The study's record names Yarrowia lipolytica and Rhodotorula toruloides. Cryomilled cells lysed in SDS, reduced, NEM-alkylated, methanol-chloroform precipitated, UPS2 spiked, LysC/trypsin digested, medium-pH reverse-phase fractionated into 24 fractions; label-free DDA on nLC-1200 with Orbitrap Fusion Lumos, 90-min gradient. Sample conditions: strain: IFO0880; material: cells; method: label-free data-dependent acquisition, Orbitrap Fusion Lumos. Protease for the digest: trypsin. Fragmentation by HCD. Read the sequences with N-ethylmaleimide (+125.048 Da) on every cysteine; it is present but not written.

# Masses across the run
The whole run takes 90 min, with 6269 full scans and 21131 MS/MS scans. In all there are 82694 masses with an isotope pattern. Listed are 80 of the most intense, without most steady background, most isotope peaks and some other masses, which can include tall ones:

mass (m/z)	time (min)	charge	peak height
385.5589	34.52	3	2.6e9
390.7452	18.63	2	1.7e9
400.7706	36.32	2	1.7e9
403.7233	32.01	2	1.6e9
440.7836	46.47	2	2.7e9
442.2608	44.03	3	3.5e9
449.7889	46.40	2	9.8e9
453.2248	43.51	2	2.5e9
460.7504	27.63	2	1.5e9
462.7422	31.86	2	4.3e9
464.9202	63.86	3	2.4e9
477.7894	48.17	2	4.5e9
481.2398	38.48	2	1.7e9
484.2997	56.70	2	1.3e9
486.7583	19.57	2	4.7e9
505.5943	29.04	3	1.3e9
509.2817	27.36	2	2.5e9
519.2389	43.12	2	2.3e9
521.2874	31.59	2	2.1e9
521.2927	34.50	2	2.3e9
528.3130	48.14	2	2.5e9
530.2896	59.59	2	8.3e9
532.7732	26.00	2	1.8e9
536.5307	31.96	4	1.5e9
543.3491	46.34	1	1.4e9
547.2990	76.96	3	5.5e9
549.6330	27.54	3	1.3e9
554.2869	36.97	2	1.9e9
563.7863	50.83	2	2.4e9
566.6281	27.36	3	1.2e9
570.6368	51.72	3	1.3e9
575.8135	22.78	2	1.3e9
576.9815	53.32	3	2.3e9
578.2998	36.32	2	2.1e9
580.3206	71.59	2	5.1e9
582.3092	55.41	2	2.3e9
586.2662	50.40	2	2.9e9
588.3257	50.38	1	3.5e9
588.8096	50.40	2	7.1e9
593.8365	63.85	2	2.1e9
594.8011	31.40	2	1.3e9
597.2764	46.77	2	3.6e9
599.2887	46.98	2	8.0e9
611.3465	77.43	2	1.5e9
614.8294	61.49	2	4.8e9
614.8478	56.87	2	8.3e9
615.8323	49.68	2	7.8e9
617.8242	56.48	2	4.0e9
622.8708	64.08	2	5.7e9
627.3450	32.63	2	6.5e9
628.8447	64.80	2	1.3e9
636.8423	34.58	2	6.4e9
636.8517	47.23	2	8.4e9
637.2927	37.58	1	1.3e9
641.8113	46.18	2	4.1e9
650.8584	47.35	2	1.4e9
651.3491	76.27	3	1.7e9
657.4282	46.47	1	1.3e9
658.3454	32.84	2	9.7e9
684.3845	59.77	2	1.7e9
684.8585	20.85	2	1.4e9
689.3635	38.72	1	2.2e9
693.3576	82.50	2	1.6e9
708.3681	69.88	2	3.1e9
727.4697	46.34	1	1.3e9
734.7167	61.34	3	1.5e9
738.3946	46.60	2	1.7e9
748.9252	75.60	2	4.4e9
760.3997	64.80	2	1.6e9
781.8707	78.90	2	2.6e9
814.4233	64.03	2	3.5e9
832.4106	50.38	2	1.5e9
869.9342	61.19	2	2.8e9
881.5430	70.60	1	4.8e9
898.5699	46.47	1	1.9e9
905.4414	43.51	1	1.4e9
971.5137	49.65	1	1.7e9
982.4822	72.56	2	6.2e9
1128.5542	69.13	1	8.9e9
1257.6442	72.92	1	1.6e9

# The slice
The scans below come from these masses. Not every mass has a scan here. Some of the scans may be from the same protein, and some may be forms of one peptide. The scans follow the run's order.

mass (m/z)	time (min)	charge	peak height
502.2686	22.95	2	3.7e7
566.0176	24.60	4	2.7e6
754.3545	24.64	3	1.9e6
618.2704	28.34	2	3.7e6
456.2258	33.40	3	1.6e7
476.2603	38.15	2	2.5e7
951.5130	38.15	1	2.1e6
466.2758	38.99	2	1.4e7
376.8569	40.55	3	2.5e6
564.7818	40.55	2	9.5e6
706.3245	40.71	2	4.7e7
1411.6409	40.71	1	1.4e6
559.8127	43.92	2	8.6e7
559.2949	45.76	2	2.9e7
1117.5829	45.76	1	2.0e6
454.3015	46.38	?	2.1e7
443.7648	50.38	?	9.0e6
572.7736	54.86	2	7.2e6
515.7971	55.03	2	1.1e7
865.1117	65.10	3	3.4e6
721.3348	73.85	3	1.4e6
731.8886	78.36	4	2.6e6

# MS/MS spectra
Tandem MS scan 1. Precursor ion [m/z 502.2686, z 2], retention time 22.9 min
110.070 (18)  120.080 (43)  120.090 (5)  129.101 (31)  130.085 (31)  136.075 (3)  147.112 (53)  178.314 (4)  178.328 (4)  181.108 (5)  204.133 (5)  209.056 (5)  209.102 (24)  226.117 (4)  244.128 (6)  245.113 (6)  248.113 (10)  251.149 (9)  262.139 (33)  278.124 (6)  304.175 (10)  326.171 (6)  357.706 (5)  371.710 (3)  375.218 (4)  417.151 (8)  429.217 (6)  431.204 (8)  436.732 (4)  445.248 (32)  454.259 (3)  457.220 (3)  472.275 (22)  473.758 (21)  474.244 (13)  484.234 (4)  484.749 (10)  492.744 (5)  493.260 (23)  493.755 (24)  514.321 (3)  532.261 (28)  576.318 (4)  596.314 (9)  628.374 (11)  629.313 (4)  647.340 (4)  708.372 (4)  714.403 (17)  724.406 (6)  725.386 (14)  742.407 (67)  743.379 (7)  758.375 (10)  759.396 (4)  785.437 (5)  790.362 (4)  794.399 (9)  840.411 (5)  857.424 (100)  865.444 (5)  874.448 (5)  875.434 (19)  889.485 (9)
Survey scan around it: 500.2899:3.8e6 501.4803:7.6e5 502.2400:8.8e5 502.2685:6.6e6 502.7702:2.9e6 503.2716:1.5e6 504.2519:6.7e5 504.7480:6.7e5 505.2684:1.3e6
Peptide candidates:
1. GGFNRPLDK, confident, 99%
Assignments:
120.08	immonium F
129.10	y1-H2O
130.09	y1-NH3
147.11	y1
244.13	y2-H2O
245.11	y2-NH3
262.14	y2
326.17	internal PLD
375.22	y3
429.22	b8++
436.73	y7-NH3++
445.25	y7++
454.26	y4-H2O
472.28	y4
473.76	y8++
493.26	precursor-H2O++
493.76	precursor-NH3++
532.26	b5
628.37	y5
629.31	b6
714.40	a7
724.41	y6-H2O
742.41	b7
857.42	b8
889.49	y7

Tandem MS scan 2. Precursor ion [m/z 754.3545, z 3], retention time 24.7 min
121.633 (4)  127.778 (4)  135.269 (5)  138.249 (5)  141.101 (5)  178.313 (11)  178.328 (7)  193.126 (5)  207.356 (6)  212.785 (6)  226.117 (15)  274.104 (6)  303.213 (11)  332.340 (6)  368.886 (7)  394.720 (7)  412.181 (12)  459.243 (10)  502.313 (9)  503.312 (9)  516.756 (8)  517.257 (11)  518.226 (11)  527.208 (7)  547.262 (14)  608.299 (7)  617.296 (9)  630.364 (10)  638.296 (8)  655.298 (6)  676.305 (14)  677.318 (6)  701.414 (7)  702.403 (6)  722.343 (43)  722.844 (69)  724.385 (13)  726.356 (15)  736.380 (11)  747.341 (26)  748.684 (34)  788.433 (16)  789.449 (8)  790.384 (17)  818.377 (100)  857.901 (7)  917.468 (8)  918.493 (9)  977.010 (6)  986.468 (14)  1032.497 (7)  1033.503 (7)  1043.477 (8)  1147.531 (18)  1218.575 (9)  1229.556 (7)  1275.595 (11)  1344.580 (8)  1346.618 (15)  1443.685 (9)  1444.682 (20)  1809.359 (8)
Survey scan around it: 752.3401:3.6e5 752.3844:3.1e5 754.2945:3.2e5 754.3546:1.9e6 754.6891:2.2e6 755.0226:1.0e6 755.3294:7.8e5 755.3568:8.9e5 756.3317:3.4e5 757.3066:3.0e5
Peptide candidates:
1. RFGADEAAPAGADDESAQAQRK, confident, 99%
Assignments:
226.12	internal PAG
303.21	y2
394.72	y7++
412.18	internal PAGAD
459.24	y8++
502.31	y4
516.76	y9++
527.21	internal PAGADD
547.26	b5
630.36	y5
638.30	y12++
676.31	b6
701.41	y6
722.34	y14++
722.84	y14++ 13C
747.34	b7
748.68	precursor-NH3+++
788.43	y7
790.38	a8
818.38	b8
857.90	y17++
917.47	y8
986.47	b10
1032.50	y9
1033.50	y9 13C
1043.48	b11
1147.53	y10
1218.58	y11
1229.56	b13
1275.60	y12
1344.58	b14
1346.62	y13
1443.69	y14

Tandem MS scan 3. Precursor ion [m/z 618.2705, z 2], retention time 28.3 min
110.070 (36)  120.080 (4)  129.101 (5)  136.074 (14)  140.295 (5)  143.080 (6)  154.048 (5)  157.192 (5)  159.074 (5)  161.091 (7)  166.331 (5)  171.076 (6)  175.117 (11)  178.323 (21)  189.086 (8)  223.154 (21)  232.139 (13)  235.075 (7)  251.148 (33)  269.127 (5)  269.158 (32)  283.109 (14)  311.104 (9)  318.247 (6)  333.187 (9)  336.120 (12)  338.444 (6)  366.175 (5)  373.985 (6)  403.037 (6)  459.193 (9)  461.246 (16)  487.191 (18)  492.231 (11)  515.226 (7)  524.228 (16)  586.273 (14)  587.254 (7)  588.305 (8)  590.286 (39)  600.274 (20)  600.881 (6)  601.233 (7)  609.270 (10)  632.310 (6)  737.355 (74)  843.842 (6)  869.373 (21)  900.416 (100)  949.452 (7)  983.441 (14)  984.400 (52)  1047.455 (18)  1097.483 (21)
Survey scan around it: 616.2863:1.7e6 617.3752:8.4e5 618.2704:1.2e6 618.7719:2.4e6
Peptide candidates:
1. TSM[+15.9949]YFEQTGR, confident, 99%
Assignments:
120.08	immonium F
136.07	immonium Y
159.07	internal TG
161.09	a2
171.08	b2-H2O
175.12	y1
189.09	b2
232.14	y2
235.08	internal SM[+15.9949]
283.11	internal M[+15.9949]Y-CO
311.10	internal M[+15.9949]Y
333.19	y3
336.12	b3
461.25	y4
492.23	y8-CH4SO++
515.23	y8-H2O++
524.23	y8++
586.27	precursor-CH4SO++
590.29	y5
609.27	precursor-H2O++
737.36	y6
900.42	y7
1047.46	y8

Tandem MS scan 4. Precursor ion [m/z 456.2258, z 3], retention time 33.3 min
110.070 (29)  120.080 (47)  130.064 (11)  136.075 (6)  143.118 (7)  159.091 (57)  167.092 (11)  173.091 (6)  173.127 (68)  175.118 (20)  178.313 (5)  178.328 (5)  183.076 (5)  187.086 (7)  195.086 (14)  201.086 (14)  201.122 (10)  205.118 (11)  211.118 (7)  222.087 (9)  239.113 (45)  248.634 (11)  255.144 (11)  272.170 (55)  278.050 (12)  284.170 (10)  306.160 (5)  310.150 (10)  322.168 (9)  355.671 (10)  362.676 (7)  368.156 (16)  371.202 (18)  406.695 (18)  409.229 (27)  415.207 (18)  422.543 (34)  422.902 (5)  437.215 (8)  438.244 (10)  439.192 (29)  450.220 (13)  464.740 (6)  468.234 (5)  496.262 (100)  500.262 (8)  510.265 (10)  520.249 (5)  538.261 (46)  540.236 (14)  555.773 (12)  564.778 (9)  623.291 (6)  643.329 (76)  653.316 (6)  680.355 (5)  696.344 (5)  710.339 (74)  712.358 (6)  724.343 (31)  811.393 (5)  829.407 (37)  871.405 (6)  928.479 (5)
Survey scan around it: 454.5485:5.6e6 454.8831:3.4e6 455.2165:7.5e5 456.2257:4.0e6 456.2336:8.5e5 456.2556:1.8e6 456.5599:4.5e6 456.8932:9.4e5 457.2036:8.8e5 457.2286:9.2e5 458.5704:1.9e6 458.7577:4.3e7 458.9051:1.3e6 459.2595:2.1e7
Peptide candidates:
1. THEAVWFSHPR, confident, 99%
Assignments:
110.07	immonium H
120.08	immonium F
159.09	immonium W
173.09	internal EA-CO
175.12	y1
183.08	internal EA-H2O
201.09	internal EA
205.12	y3++
211.12	a2
239.11	b2
248.63	y4++
255.14	y2-NH3
272.17	y2
322.17	y5++
362.68	b6++
368.16	b3
406.70	y6-NH3++
409.23	y3
415.21	y6++
422.54	y10+++
437.22	internal HEAV
439.19	b4
450.22	precursor-H2O+++
464.74	y7++
496.26	y4
500.26	y8++
510.27	a5
520.25	b5-H2O
538.26	b5
555.77	y9-H2O++
564.78	y9++
643.33	y5
696.34	a6
724.34	b6
811.39	y6-H2O
829.41	y6
871.41	b7
928.48	y7

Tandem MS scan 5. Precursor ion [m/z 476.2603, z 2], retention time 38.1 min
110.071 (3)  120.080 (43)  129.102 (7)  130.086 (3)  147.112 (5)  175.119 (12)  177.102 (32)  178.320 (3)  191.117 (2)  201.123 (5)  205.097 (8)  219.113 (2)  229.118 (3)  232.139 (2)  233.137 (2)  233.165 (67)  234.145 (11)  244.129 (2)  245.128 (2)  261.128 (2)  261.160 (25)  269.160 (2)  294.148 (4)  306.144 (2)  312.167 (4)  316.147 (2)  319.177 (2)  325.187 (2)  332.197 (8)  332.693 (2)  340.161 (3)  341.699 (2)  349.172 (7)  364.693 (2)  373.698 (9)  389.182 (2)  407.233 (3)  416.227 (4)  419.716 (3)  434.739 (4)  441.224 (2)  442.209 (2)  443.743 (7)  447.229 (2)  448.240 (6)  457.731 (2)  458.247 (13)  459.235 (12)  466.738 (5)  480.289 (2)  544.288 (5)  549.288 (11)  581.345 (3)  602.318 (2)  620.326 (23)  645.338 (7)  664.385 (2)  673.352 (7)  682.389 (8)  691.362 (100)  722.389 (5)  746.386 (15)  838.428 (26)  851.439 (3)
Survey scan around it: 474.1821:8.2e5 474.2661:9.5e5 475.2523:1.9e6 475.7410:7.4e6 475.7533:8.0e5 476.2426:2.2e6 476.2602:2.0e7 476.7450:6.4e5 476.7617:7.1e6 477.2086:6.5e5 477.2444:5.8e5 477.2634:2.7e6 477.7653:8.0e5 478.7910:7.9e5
Peptide candidates:
1. LFAATVDSK, confident, 99%
Assignments:
120.08	immonium F
129.10	y1-H2O
130.09	y1-NH3
147.11	y1
191.12	internal FA-CO
201.12	internal TV
219.11	internal FA
233.17	a2
234.15	y2
244.13	internal AAT
261.16	b2
316.15	internal TVD
332.20	b3
349.17	y3
419.72	y8++
448.24	y4
549.29	y5
602.32	y6-H2O
620.33	y6
673.35	y7-H2O
691.36	y7
838.43	y8

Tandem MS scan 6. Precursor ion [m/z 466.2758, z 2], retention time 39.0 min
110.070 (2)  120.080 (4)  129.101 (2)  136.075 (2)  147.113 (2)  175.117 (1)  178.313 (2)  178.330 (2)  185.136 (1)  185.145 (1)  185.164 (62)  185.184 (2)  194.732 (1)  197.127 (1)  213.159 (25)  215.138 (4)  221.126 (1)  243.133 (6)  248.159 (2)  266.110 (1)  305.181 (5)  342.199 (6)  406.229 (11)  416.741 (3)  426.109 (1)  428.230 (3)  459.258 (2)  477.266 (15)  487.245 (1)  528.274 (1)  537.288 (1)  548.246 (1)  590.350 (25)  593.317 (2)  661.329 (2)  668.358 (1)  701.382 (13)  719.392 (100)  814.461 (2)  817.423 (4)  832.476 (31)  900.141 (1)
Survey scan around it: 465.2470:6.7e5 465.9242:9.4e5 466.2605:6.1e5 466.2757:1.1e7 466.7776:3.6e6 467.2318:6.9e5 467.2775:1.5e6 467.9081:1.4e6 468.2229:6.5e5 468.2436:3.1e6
Peptide candidates:
1. VLELATGTK, confident, 99%
Assignments:
129.10	y1-H2O
147.11	y1
185.16	a2
213.16	b2
215.14	internal LE-CO
243.13	internal LE
248.16	y2
305.18	y3
342.20	b3
406.23	y4
416.74	y8++
459.26	y5-H2O
477.27	y5
590.35	y6
701.38	y7-H2O
719.39	y7
814.46	y8-H2O
832.48	y8

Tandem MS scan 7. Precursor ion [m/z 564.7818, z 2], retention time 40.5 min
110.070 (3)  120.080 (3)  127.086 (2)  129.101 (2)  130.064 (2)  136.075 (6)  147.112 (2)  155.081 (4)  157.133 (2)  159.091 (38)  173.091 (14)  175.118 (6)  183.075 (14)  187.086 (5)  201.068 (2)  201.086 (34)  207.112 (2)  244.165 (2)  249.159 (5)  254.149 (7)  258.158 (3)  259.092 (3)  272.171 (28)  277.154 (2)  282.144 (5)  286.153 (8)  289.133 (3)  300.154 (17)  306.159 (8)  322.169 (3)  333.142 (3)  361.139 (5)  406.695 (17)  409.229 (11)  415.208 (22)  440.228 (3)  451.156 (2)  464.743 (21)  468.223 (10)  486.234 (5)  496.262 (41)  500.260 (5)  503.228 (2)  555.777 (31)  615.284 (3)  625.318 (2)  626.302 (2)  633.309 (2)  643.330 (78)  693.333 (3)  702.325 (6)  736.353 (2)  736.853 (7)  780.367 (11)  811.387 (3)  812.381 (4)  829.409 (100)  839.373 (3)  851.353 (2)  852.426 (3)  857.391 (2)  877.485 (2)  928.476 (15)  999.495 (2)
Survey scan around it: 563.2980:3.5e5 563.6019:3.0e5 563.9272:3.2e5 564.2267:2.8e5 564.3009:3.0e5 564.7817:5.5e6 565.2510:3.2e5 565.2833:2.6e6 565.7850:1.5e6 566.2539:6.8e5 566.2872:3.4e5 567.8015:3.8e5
Against scan 4, the neutral mass is about 238.11 Da lighter. Recurring here: scan 4's y4, y5, y5++, y6, y6++, y7, y7++ and y8++. Moved by the same mass: scan 4's b4 to 201.09 (b2 here), b5 to 300.15 (b3 here), b6 to 486.23 (b4 here).
Peptide candidates:
1. EAVWFSHPR, confident, 99%
Assignments:
110.07	immonium H
120.08	immonium F
159.09	immonium W
173.09	a2
175.12	y1
183.08	b2-H2O
201.09	b2
258.16	internal VW-CO
272.17	y2
282.14	b3-H2O
286.15	internal VW
300.15	b3
322.17	y5++
406.70	y6-NH3++
409.23	y3
415.21	y6++
464.74	y7++
468.22	b4-H2O
486.23	b4
496.26	y4
500.26	y8++
555.78	precursor-H2O++
625.32	y5-H2O
626.30	y5-NH3
643.33	y5
702.33	b6-H2O
812.38	y6-NH3
829.41	y6
857.39	b7
928.48	y7

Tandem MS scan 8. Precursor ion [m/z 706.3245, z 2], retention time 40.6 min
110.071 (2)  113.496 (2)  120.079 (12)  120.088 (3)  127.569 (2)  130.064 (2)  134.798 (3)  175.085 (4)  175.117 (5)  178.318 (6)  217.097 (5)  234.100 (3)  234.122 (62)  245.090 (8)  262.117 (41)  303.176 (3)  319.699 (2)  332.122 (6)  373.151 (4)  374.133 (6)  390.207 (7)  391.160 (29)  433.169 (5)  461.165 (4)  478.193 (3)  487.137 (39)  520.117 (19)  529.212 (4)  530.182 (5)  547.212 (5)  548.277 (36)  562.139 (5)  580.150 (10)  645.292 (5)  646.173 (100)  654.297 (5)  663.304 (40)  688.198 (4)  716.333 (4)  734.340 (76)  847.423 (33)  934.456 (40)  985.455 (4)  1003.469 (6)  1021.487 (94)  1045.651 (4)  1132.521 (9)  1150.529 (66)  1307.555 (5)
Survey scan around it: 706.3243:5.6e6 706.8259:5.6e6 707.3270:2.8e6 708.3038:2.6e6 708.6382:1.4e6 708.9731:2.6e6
Peptide candidates:
1. NFESSLADGTSGAR, confident, 99%
Assignments:
120.08	immonium F
175.12	y1
234.12	a2
245.09	b2-NH3
262.12	b2
303.18	y3
373.15	b3-H2O
374.13	b3-NH3
390.21	y4
391.16	b3
461.17	b4-NH3
478.19	b4
547.21	b5-H2O
548.28	y6
645.29	y7-H2O
663.30	y7
716.33	y8-H2O
734.34	y8
847.42	y9
934.46	y10
1003.47	y11-H2O
1021.49	y11
1132.52	y12-H2O
1150.53	y12

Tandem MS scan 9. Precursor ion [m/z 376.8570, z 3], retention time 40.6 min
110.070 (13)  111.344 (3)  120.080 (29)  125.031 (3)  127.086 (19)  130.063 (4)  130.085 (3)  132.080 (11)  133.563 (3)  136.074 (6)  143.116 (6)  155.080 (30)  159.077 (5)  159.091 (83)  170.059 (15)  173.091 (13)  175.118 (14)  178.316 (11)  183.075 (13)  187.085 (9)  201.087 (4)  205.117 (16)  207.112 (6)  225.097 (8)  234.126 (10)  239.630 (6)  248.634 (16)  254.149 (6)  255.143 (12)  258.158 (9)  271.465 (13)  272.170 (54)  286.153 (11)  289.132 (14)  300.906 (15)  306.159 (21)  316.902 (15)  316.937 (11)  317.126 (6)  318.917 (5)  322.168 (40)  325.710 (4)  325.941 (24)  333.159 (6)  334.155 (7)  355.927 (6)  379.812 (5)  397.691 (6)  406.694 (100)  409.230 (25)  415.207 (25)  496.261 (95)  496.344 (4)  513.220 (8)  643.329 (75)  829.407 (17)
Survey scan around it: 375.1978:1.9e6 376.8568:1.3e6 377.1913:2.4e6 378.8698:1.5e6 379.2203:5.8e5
Same neutral mass as scan 7, at another charge and at about the same time. Shared peaks include that scan's y1, y2, y3, y4, y5, y5++, y6 and y6++.
Peptide candidates:
1. EAVWFSHPR, confident, 99%
Assignments:
110.07	immonium H
120.08	immonium F
159.09	immonium W
173.09	a2
175.12	y1
183.08	b2-H2O
201.09	b2
205.12	y3++
225.10	internal SH
239.63	y4-H2O++
248.63	y4++
255.14	y2-NH3
258.16	internal VW-CO
272.17	y2
286.15	internal VW
306.16	internal WF-CO
322.17	y5++
334.16	internal WF
406.69	y6-NH3++
409.23	y3
415.21	y6++
496.26	y4
643.33	y5
829.41	y6

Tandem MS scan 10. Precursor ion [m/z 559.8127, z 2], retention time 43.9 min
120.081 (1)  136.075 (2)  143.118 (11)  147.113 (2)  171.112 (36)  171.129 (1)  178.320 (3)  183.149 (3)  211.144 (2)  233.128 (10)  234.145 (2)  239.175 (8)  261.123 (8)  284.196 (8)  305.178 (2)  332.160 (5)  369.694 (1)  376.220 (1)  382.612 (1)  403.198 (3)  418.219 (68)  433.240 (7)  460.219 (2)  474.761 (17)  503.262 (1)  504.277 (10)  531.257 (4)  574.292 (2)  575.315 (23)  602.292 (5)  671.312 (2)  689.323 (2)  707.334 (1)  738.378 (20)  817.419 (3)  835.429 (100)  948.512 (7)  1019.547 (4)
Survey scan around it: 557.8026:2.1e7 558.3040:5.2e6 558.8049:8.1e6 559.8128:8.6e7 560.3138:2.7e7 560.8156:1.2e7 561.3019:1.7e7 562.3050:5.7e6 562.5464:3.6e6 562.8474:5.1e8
Peptide candidates:
1. VALPYAAGAASK, confident, 99%
Assignments:
136.08	immonium Y
143.12	a2
147.11	y1
171.11	b2
183.15	internal LP-CO
211.14	internal LP
233.13	internal PY-CO
234.15	y2
261.12	internal PY
284.20	b3
305.18	y3
332.16	internal PYA
369.69	y8++
376.22	y4
403.20	internal PYAA
418.22	y9++
433.24	y5
460.22	internal PYAAG
474.76	y10++
504.28	y6
531.26	internal PYAAGA
575.32	y7
738.38	y8
817.42	y9-H2O
835.43	y9
948.51	y10
1019.55	y11

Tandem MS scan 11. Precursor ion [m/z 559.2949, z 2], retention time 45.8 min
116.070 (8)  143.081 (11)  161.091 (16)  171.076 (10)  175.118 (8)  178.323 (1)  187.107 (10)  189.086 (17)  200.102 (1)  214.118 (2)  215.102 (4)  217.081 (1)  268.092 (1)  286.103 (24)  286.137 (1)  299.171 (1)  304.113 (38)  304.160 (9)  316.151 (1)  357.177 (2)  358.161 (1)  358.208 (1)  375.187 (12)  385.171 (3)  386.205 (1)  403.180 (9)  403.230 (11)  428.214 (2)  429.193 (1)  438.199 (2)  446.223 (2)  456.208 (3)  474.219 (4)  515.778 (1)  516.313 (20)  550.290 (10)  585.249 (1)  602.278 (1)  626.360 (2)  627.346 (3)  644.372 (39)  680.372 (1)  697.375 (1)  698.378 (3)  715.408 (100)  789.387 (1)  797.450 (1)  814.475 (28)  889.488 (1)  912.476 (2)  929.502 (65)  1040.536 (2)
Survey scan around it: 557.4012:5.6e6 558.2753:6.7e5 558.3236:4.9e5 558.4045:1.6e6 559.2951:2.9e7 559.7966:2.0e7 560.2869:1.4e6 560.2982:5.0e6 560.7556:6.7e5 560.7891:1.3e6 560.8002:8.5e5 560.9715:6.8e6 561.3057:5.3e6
Peptide candidates:
1. STDVAQLVER, confident, 99%
Assignments:
161.09	a2
171.08	b2-H2O
175.12	y1
187.11	internal DV-CO
189.09	b2
200.10	internal AQ
215.10	internal DV
217.08	internal TD
286.10	b3-H2O
286.14	internal DVA
299.17	internal VAQ
304.11	b3
304.16	y2
316.15	internal TDV
358.21	y6++
375.19	a4
385.17	b4-H2O
386.21	y3-NH3
403.18	b4
403.23	y3
446.22	a5
456.21	b5-H2O
474.22	b5
515.78	y9++
516.31	y4
550.29	precursor-H2O++
585.25	b6-NH3
602.28	b6
626.36	y5-H2O
627.35	y5-NH3
644.37	y5
698.38	y6-NH3
715.41	y6
797.45	y7-NH3
814.48	y7
912.48	y8-NH3
929.50	y8

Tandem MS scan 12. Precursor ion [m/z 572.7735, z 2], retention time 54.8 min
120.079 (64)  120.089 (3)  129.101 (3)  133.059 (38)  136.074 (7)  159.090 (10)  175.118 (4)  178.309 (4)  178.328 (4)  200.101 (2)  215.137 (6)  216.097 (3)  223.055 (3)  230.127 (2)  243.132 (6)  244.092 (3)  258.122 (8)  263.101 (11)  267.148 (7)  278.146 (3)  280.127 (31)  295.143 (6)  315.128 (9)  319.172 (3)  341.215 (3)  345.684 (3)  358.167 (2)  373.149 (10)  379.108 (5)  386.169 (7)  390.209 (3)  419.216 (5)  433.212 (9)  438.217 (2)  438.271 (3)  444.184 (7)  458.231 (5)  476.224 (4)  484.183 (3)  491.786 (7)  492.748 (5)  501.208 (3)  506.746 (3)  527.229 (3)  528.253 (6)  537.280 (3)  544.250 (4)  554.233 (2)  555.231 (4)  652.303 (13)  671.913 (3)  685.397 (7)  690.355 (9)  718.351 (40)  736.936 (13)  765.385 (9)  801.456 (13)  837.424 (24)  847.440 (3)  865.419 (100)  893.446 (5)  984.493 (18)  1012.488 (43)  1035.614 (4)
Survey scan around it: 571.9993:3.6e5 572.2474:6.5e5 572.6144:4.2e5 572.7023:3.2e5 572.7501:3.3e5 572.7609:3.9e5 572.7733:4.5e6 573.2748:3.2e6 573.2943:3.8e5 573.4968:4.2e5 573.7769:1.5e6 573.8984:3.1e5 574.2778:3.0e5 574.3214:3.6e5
Peptide candidates:
1. VRDSPYFFN, confident, 98%
Assignments:
120.08	immonium F
133.06	y1
136.07	immonium Y
263.10	y2-NH3
267.15	internal FF-CO
278.15	b5++
280.13	y2
295.14	internal FF
433.21	b7++
458.23	b4
506.75	b8++
537.28	b5-H2O
690.36	a6
718.35	b6
837.42	a7
865.42	b7
984.49	a8
1012.49	b8

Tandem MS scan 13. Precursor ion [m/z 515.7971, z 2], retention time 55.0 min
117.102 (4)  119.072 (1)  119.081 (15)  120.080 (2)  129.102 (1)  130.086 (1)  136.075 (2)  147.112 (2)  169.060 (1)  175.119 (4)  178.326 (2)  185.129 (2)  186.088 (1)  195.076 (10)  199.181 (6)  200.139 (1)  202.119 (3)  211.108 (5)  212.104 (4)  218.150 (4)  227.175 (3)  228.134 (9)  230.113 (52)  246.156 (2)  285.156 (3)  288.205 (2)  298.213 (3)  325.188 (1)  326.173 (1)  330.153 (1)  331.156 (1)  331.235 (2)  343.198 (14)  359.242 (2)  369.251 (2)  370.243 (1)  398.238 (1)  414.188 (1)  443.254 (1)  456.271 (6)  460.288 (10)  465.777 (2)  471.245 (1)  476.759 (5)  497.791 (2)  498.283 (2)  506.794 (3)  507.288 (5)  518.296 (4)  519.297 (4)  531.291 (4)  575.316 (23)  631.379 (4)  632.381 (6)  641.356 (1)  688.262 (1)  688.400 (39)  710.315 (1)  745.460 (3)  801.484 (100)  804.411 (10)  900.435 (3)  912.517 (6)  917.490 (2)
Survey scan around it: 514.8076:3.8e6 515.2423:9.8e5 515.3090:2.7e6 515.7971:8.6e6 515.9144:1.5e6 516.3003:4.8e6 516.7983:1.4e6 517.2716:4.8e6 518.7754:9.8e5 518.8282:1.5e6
Peptide candidates:
1. TQLLDTLAR, confident, 98%
Assignments:
175.12	y1
185.13	internal LA
199.18	internal LL-CO
202.12	a2
212.10	b2-H2O
227.18	internal LL
230.11	b2
246.16	y2
325.19	b3-H2O
326.17	b3-NH3
343.20	b3
359.24	y3
456.27	y8-H2O++
460.29	y4
506.79	precursor-H2O++
507.29	precursor-NH3++
575.32	y5
688.40	y6
801.48	y7
912.52	y8-NH3
Probably co-isolated: VQGLITELR/2 at m/z 514.81, with b2 228.13, b3 285.16, y2 288.21, b4 398.24, y4 518.30, y5 631.38

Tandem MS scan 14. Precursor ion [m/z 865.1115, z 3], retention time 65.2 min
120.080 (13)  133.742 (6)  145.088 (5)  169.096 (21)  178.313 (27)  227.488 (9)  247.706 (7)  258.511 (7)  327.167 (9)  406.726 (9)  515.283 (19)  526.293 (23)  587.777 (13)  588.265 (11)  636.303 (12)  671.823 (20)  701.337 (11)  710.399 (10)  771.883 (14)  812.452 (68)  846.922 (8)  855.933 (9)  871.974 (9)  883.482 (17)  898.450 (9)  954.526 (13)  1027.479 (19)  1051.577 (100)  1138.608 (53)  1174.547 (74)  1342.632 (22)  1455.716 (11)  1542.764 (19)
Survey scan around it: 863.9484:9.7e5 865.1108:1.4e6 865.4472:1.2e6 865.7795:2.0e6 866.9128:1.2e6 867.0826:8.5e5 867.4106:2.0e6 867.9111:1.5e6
Peptide candidates:
1. SAQRVPSGDEFPALSPAAPLSPAAEK, probable, 90%
Assignments:
120.08	immonium F
169.10	internal PA
327.17	internal SPAA
406.73	y8++
515.28	y5
526.29	y11++
587.78	b11++
636.30	b12++
671.82	b13++
710.40	y15++
771.88	b15++
812.45	y8
846.92	b17-H2O++
855.93	b17++
883.48	y9
954.53	y10
1027.48	b10
1051.58	y11
1138.61	y12
1174.55	b11
1342.63	b13
1455.72	b14
1542.76	b15

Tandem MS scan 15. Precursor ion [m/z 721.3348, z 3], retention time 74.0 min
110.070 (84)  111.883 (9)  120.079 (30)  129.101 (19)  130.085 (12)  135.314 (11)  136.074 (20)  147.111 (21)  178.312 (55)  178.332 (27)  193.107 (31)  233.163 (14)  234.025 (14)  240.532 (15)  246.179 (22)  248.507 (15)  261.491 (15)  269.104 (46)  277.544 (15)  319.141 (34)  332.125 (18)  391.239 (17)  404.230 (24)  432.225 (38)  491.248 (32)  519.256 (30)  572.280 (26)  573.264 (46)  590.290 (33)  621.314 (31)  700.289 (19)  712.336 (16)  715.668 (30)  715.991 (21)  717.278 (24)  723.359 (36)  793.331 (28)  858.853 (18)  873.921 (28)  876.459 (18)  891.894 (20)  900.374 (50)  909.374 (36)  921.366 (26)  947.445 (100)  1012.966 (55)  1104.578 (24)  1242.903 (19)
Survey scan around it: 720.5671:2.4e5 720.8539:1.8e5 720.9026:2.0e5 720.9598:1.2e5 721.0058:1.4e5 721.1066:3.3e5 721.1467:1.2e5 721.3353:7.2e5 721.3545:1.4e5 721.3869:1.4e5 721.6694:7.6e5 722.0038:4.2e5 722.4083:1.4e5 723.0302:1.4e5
Peptide candidates:
1. HMFWDGFHNNLEGMTVVK, confident, 99%
Assignments:
110.07	immonium H
120.08	immonium F
129.10	y1-H2O
130.09	y1-NH3
147.11	y1
246.18	y2
269.10	b2
621.31	y11++
717.28	b5
723.36	y13++
793.33	b13++
858.85	b14++
900.37	b15-H2O++
909.37	b15++
921.37	b7
947.45	y16++
1012.97	y17++

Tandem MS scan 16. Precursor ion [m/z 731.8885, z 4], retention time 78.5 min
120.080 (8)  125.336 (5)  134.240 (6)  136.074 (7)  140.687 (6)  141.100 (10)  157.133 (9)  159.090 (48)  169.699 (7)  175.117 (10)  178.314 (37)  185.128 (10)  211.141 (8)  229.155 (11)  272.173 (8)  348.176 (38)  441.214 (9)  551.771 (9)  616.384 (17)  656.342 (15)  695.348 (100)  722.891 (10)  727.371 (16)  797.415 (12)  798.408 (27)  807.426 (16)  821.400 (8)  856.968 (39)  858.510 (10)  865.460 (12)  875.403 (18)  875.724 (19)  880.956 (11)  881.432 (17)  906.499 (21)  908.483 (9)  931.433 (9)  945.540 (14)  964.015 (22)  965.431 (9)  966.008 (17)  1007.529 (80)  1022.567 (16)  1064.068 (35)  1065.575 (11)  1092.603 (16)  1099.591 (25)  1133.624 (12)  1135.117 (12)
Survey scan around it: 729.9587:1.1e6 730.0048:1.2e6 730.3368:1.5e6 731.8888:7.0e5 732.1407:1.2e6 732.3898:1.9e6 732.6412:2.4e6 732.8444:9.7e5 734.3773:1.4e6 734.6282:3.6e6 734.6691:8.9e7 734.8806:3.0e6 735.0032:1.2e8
Peptide candidates:
1. IAQQSGAAALSDVVALHQVALWPANEHK, probable, 90%
Assignments:
157.13	a2
159.09	immonium W
185.13	b2
348.18	y6++
441.21	y7++
656.34	b7
695.35	y6
727.37	b8
798.41	b9
807.43	y14++
856.97	y15++
880.96	b18++
881.43	y7
906.50	y16++
964.02	y17++
966.01	b20++
1007.53	y18++
1022.57	b21++
1064.07	y19++
1099.59	y20++
1135.12	y21++

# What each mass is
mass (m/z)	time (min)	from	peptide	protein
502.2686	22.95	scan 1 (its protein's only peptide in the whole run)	GGFNRPLDK	BY PROTMAP: gi|472586686|gb|EMS24205.1| cyclophilin-RNA interacting protein [Rhodosporidium toruloides NP11] gi|647398099|emb|CDR41726.1| RHTO0S06e04984g1_1 [Rhodosporidium toruloides] (A0A0K3CAZ8) (rests on one peptide)
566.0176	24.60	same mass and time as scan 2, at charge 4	RFGADEAAPAGADDESAQAQRK	Midasin (A0A0K3CGH4)
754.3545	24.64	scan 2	RFGADEAAPAGADDESAQAQRK	Midasin (A0A0K3CGH4)
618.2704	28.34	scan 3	TSM[+15.9949]YFEQTGR	5-oxoprolinase (A0A2T0A2F7)
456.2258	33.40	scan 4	THEAVWFSHPR	FGENESH: predicted gene_6.216 protein (A0A061B553)
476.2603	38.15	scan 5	LFAATVDSK	DNA-directed RNA polymerase (A0A0K3CPA8)
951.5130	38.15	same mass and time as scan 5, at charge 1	LFAATVDSK	DNA-directed RNA polymerase (A0A0K3CPA8)
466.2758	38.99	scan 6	VLELATGTK	5-oxoprolinase (A0A2T0A2F7)
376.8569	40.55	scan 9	EAVWFSHPR	FGENESH: predicted gene_6.216 protein (A0A061B553)
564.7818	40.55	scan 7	EAVWFSHPR	FGENESH: predicted gene_6.216 protein (A0A061B553)
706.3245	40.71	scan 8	NFESSLADGTSGAR	5-oxoprolinase (A0A2T0A2F7)
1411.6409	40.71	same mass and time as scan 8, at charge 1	NFESSLADGTSGAR	5-oxoprolinase (A0A2T0A2F7)
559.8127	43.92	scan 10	VALPYAAGAASK	Midasin (A0A0K3CGH4)
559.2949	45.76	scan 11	STDVAQLVER	Midasin (A0A0K3CGH4)
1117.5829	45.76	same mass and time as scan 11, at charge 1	STDVAQLVER	Midasin (A0A0K3CGH4)
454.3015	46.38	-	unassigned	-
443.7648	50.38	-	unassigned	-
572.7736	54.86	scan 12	VRDSPYFFN	DNA-directed RNA polymerase (A0A0K3CPA8)
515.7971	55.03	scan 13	TQLLDTLAR	Midasin (A0A0K3CGH4)
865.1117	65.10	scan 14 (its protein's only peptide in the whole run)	SAQRVPSGDEFPALSPAAPLSPAAEK	BY PROTMAP: gi|647399240|emb|CDR43805.1| RHTO0S08e06018g1_1 [Rhodosporidium toruloides] (A0A0K3CIN7) (rests on one peptide)
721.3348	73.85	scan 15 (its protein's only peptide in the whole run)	HMFWDGFHNNLEGMTVVK	UROD/MetE-like protein (A0A2T0AD11) (rests on one peptide)
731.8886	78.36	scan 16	IAQQSGAAALSDVVALHQVALWPANEHK	Midasin (A0A0K3CGH4)

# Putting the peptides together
- Scans 2, 10, 11, 13 and 16: 5 peptides of Midasin (FGENESH: predicted gene_6.433, A0A0K3CGH4). These scans cover residues 104-112, 863-874, 1014-1035, 3011-3038 and 5196-5205 of its 5355 residues.
- Scans 3, 6 and 8: 3 peptides of 5-oxoprolinase (AAT19DRAFT_9537, A0A2T0A2F7). These scans cover residues 65-73, 286-299 and 702-711 of its 761 residues.
- Scans 4, 7 and 9: 2 peptides of FGENESH: predicted gene_6.216 protein (FGENESH: predicted gene_6.216, A0A061B553). These scans cover residues 2-12 of its 56 residues.
- Scans 5 and 12: 2 peptides of DNA-directed RNA polymerase (FGENESH: predicted gene_13.228, A0A0K3CPA8). These scans cover residues 1305-1313 and 1335-1343 of its 1343 residues.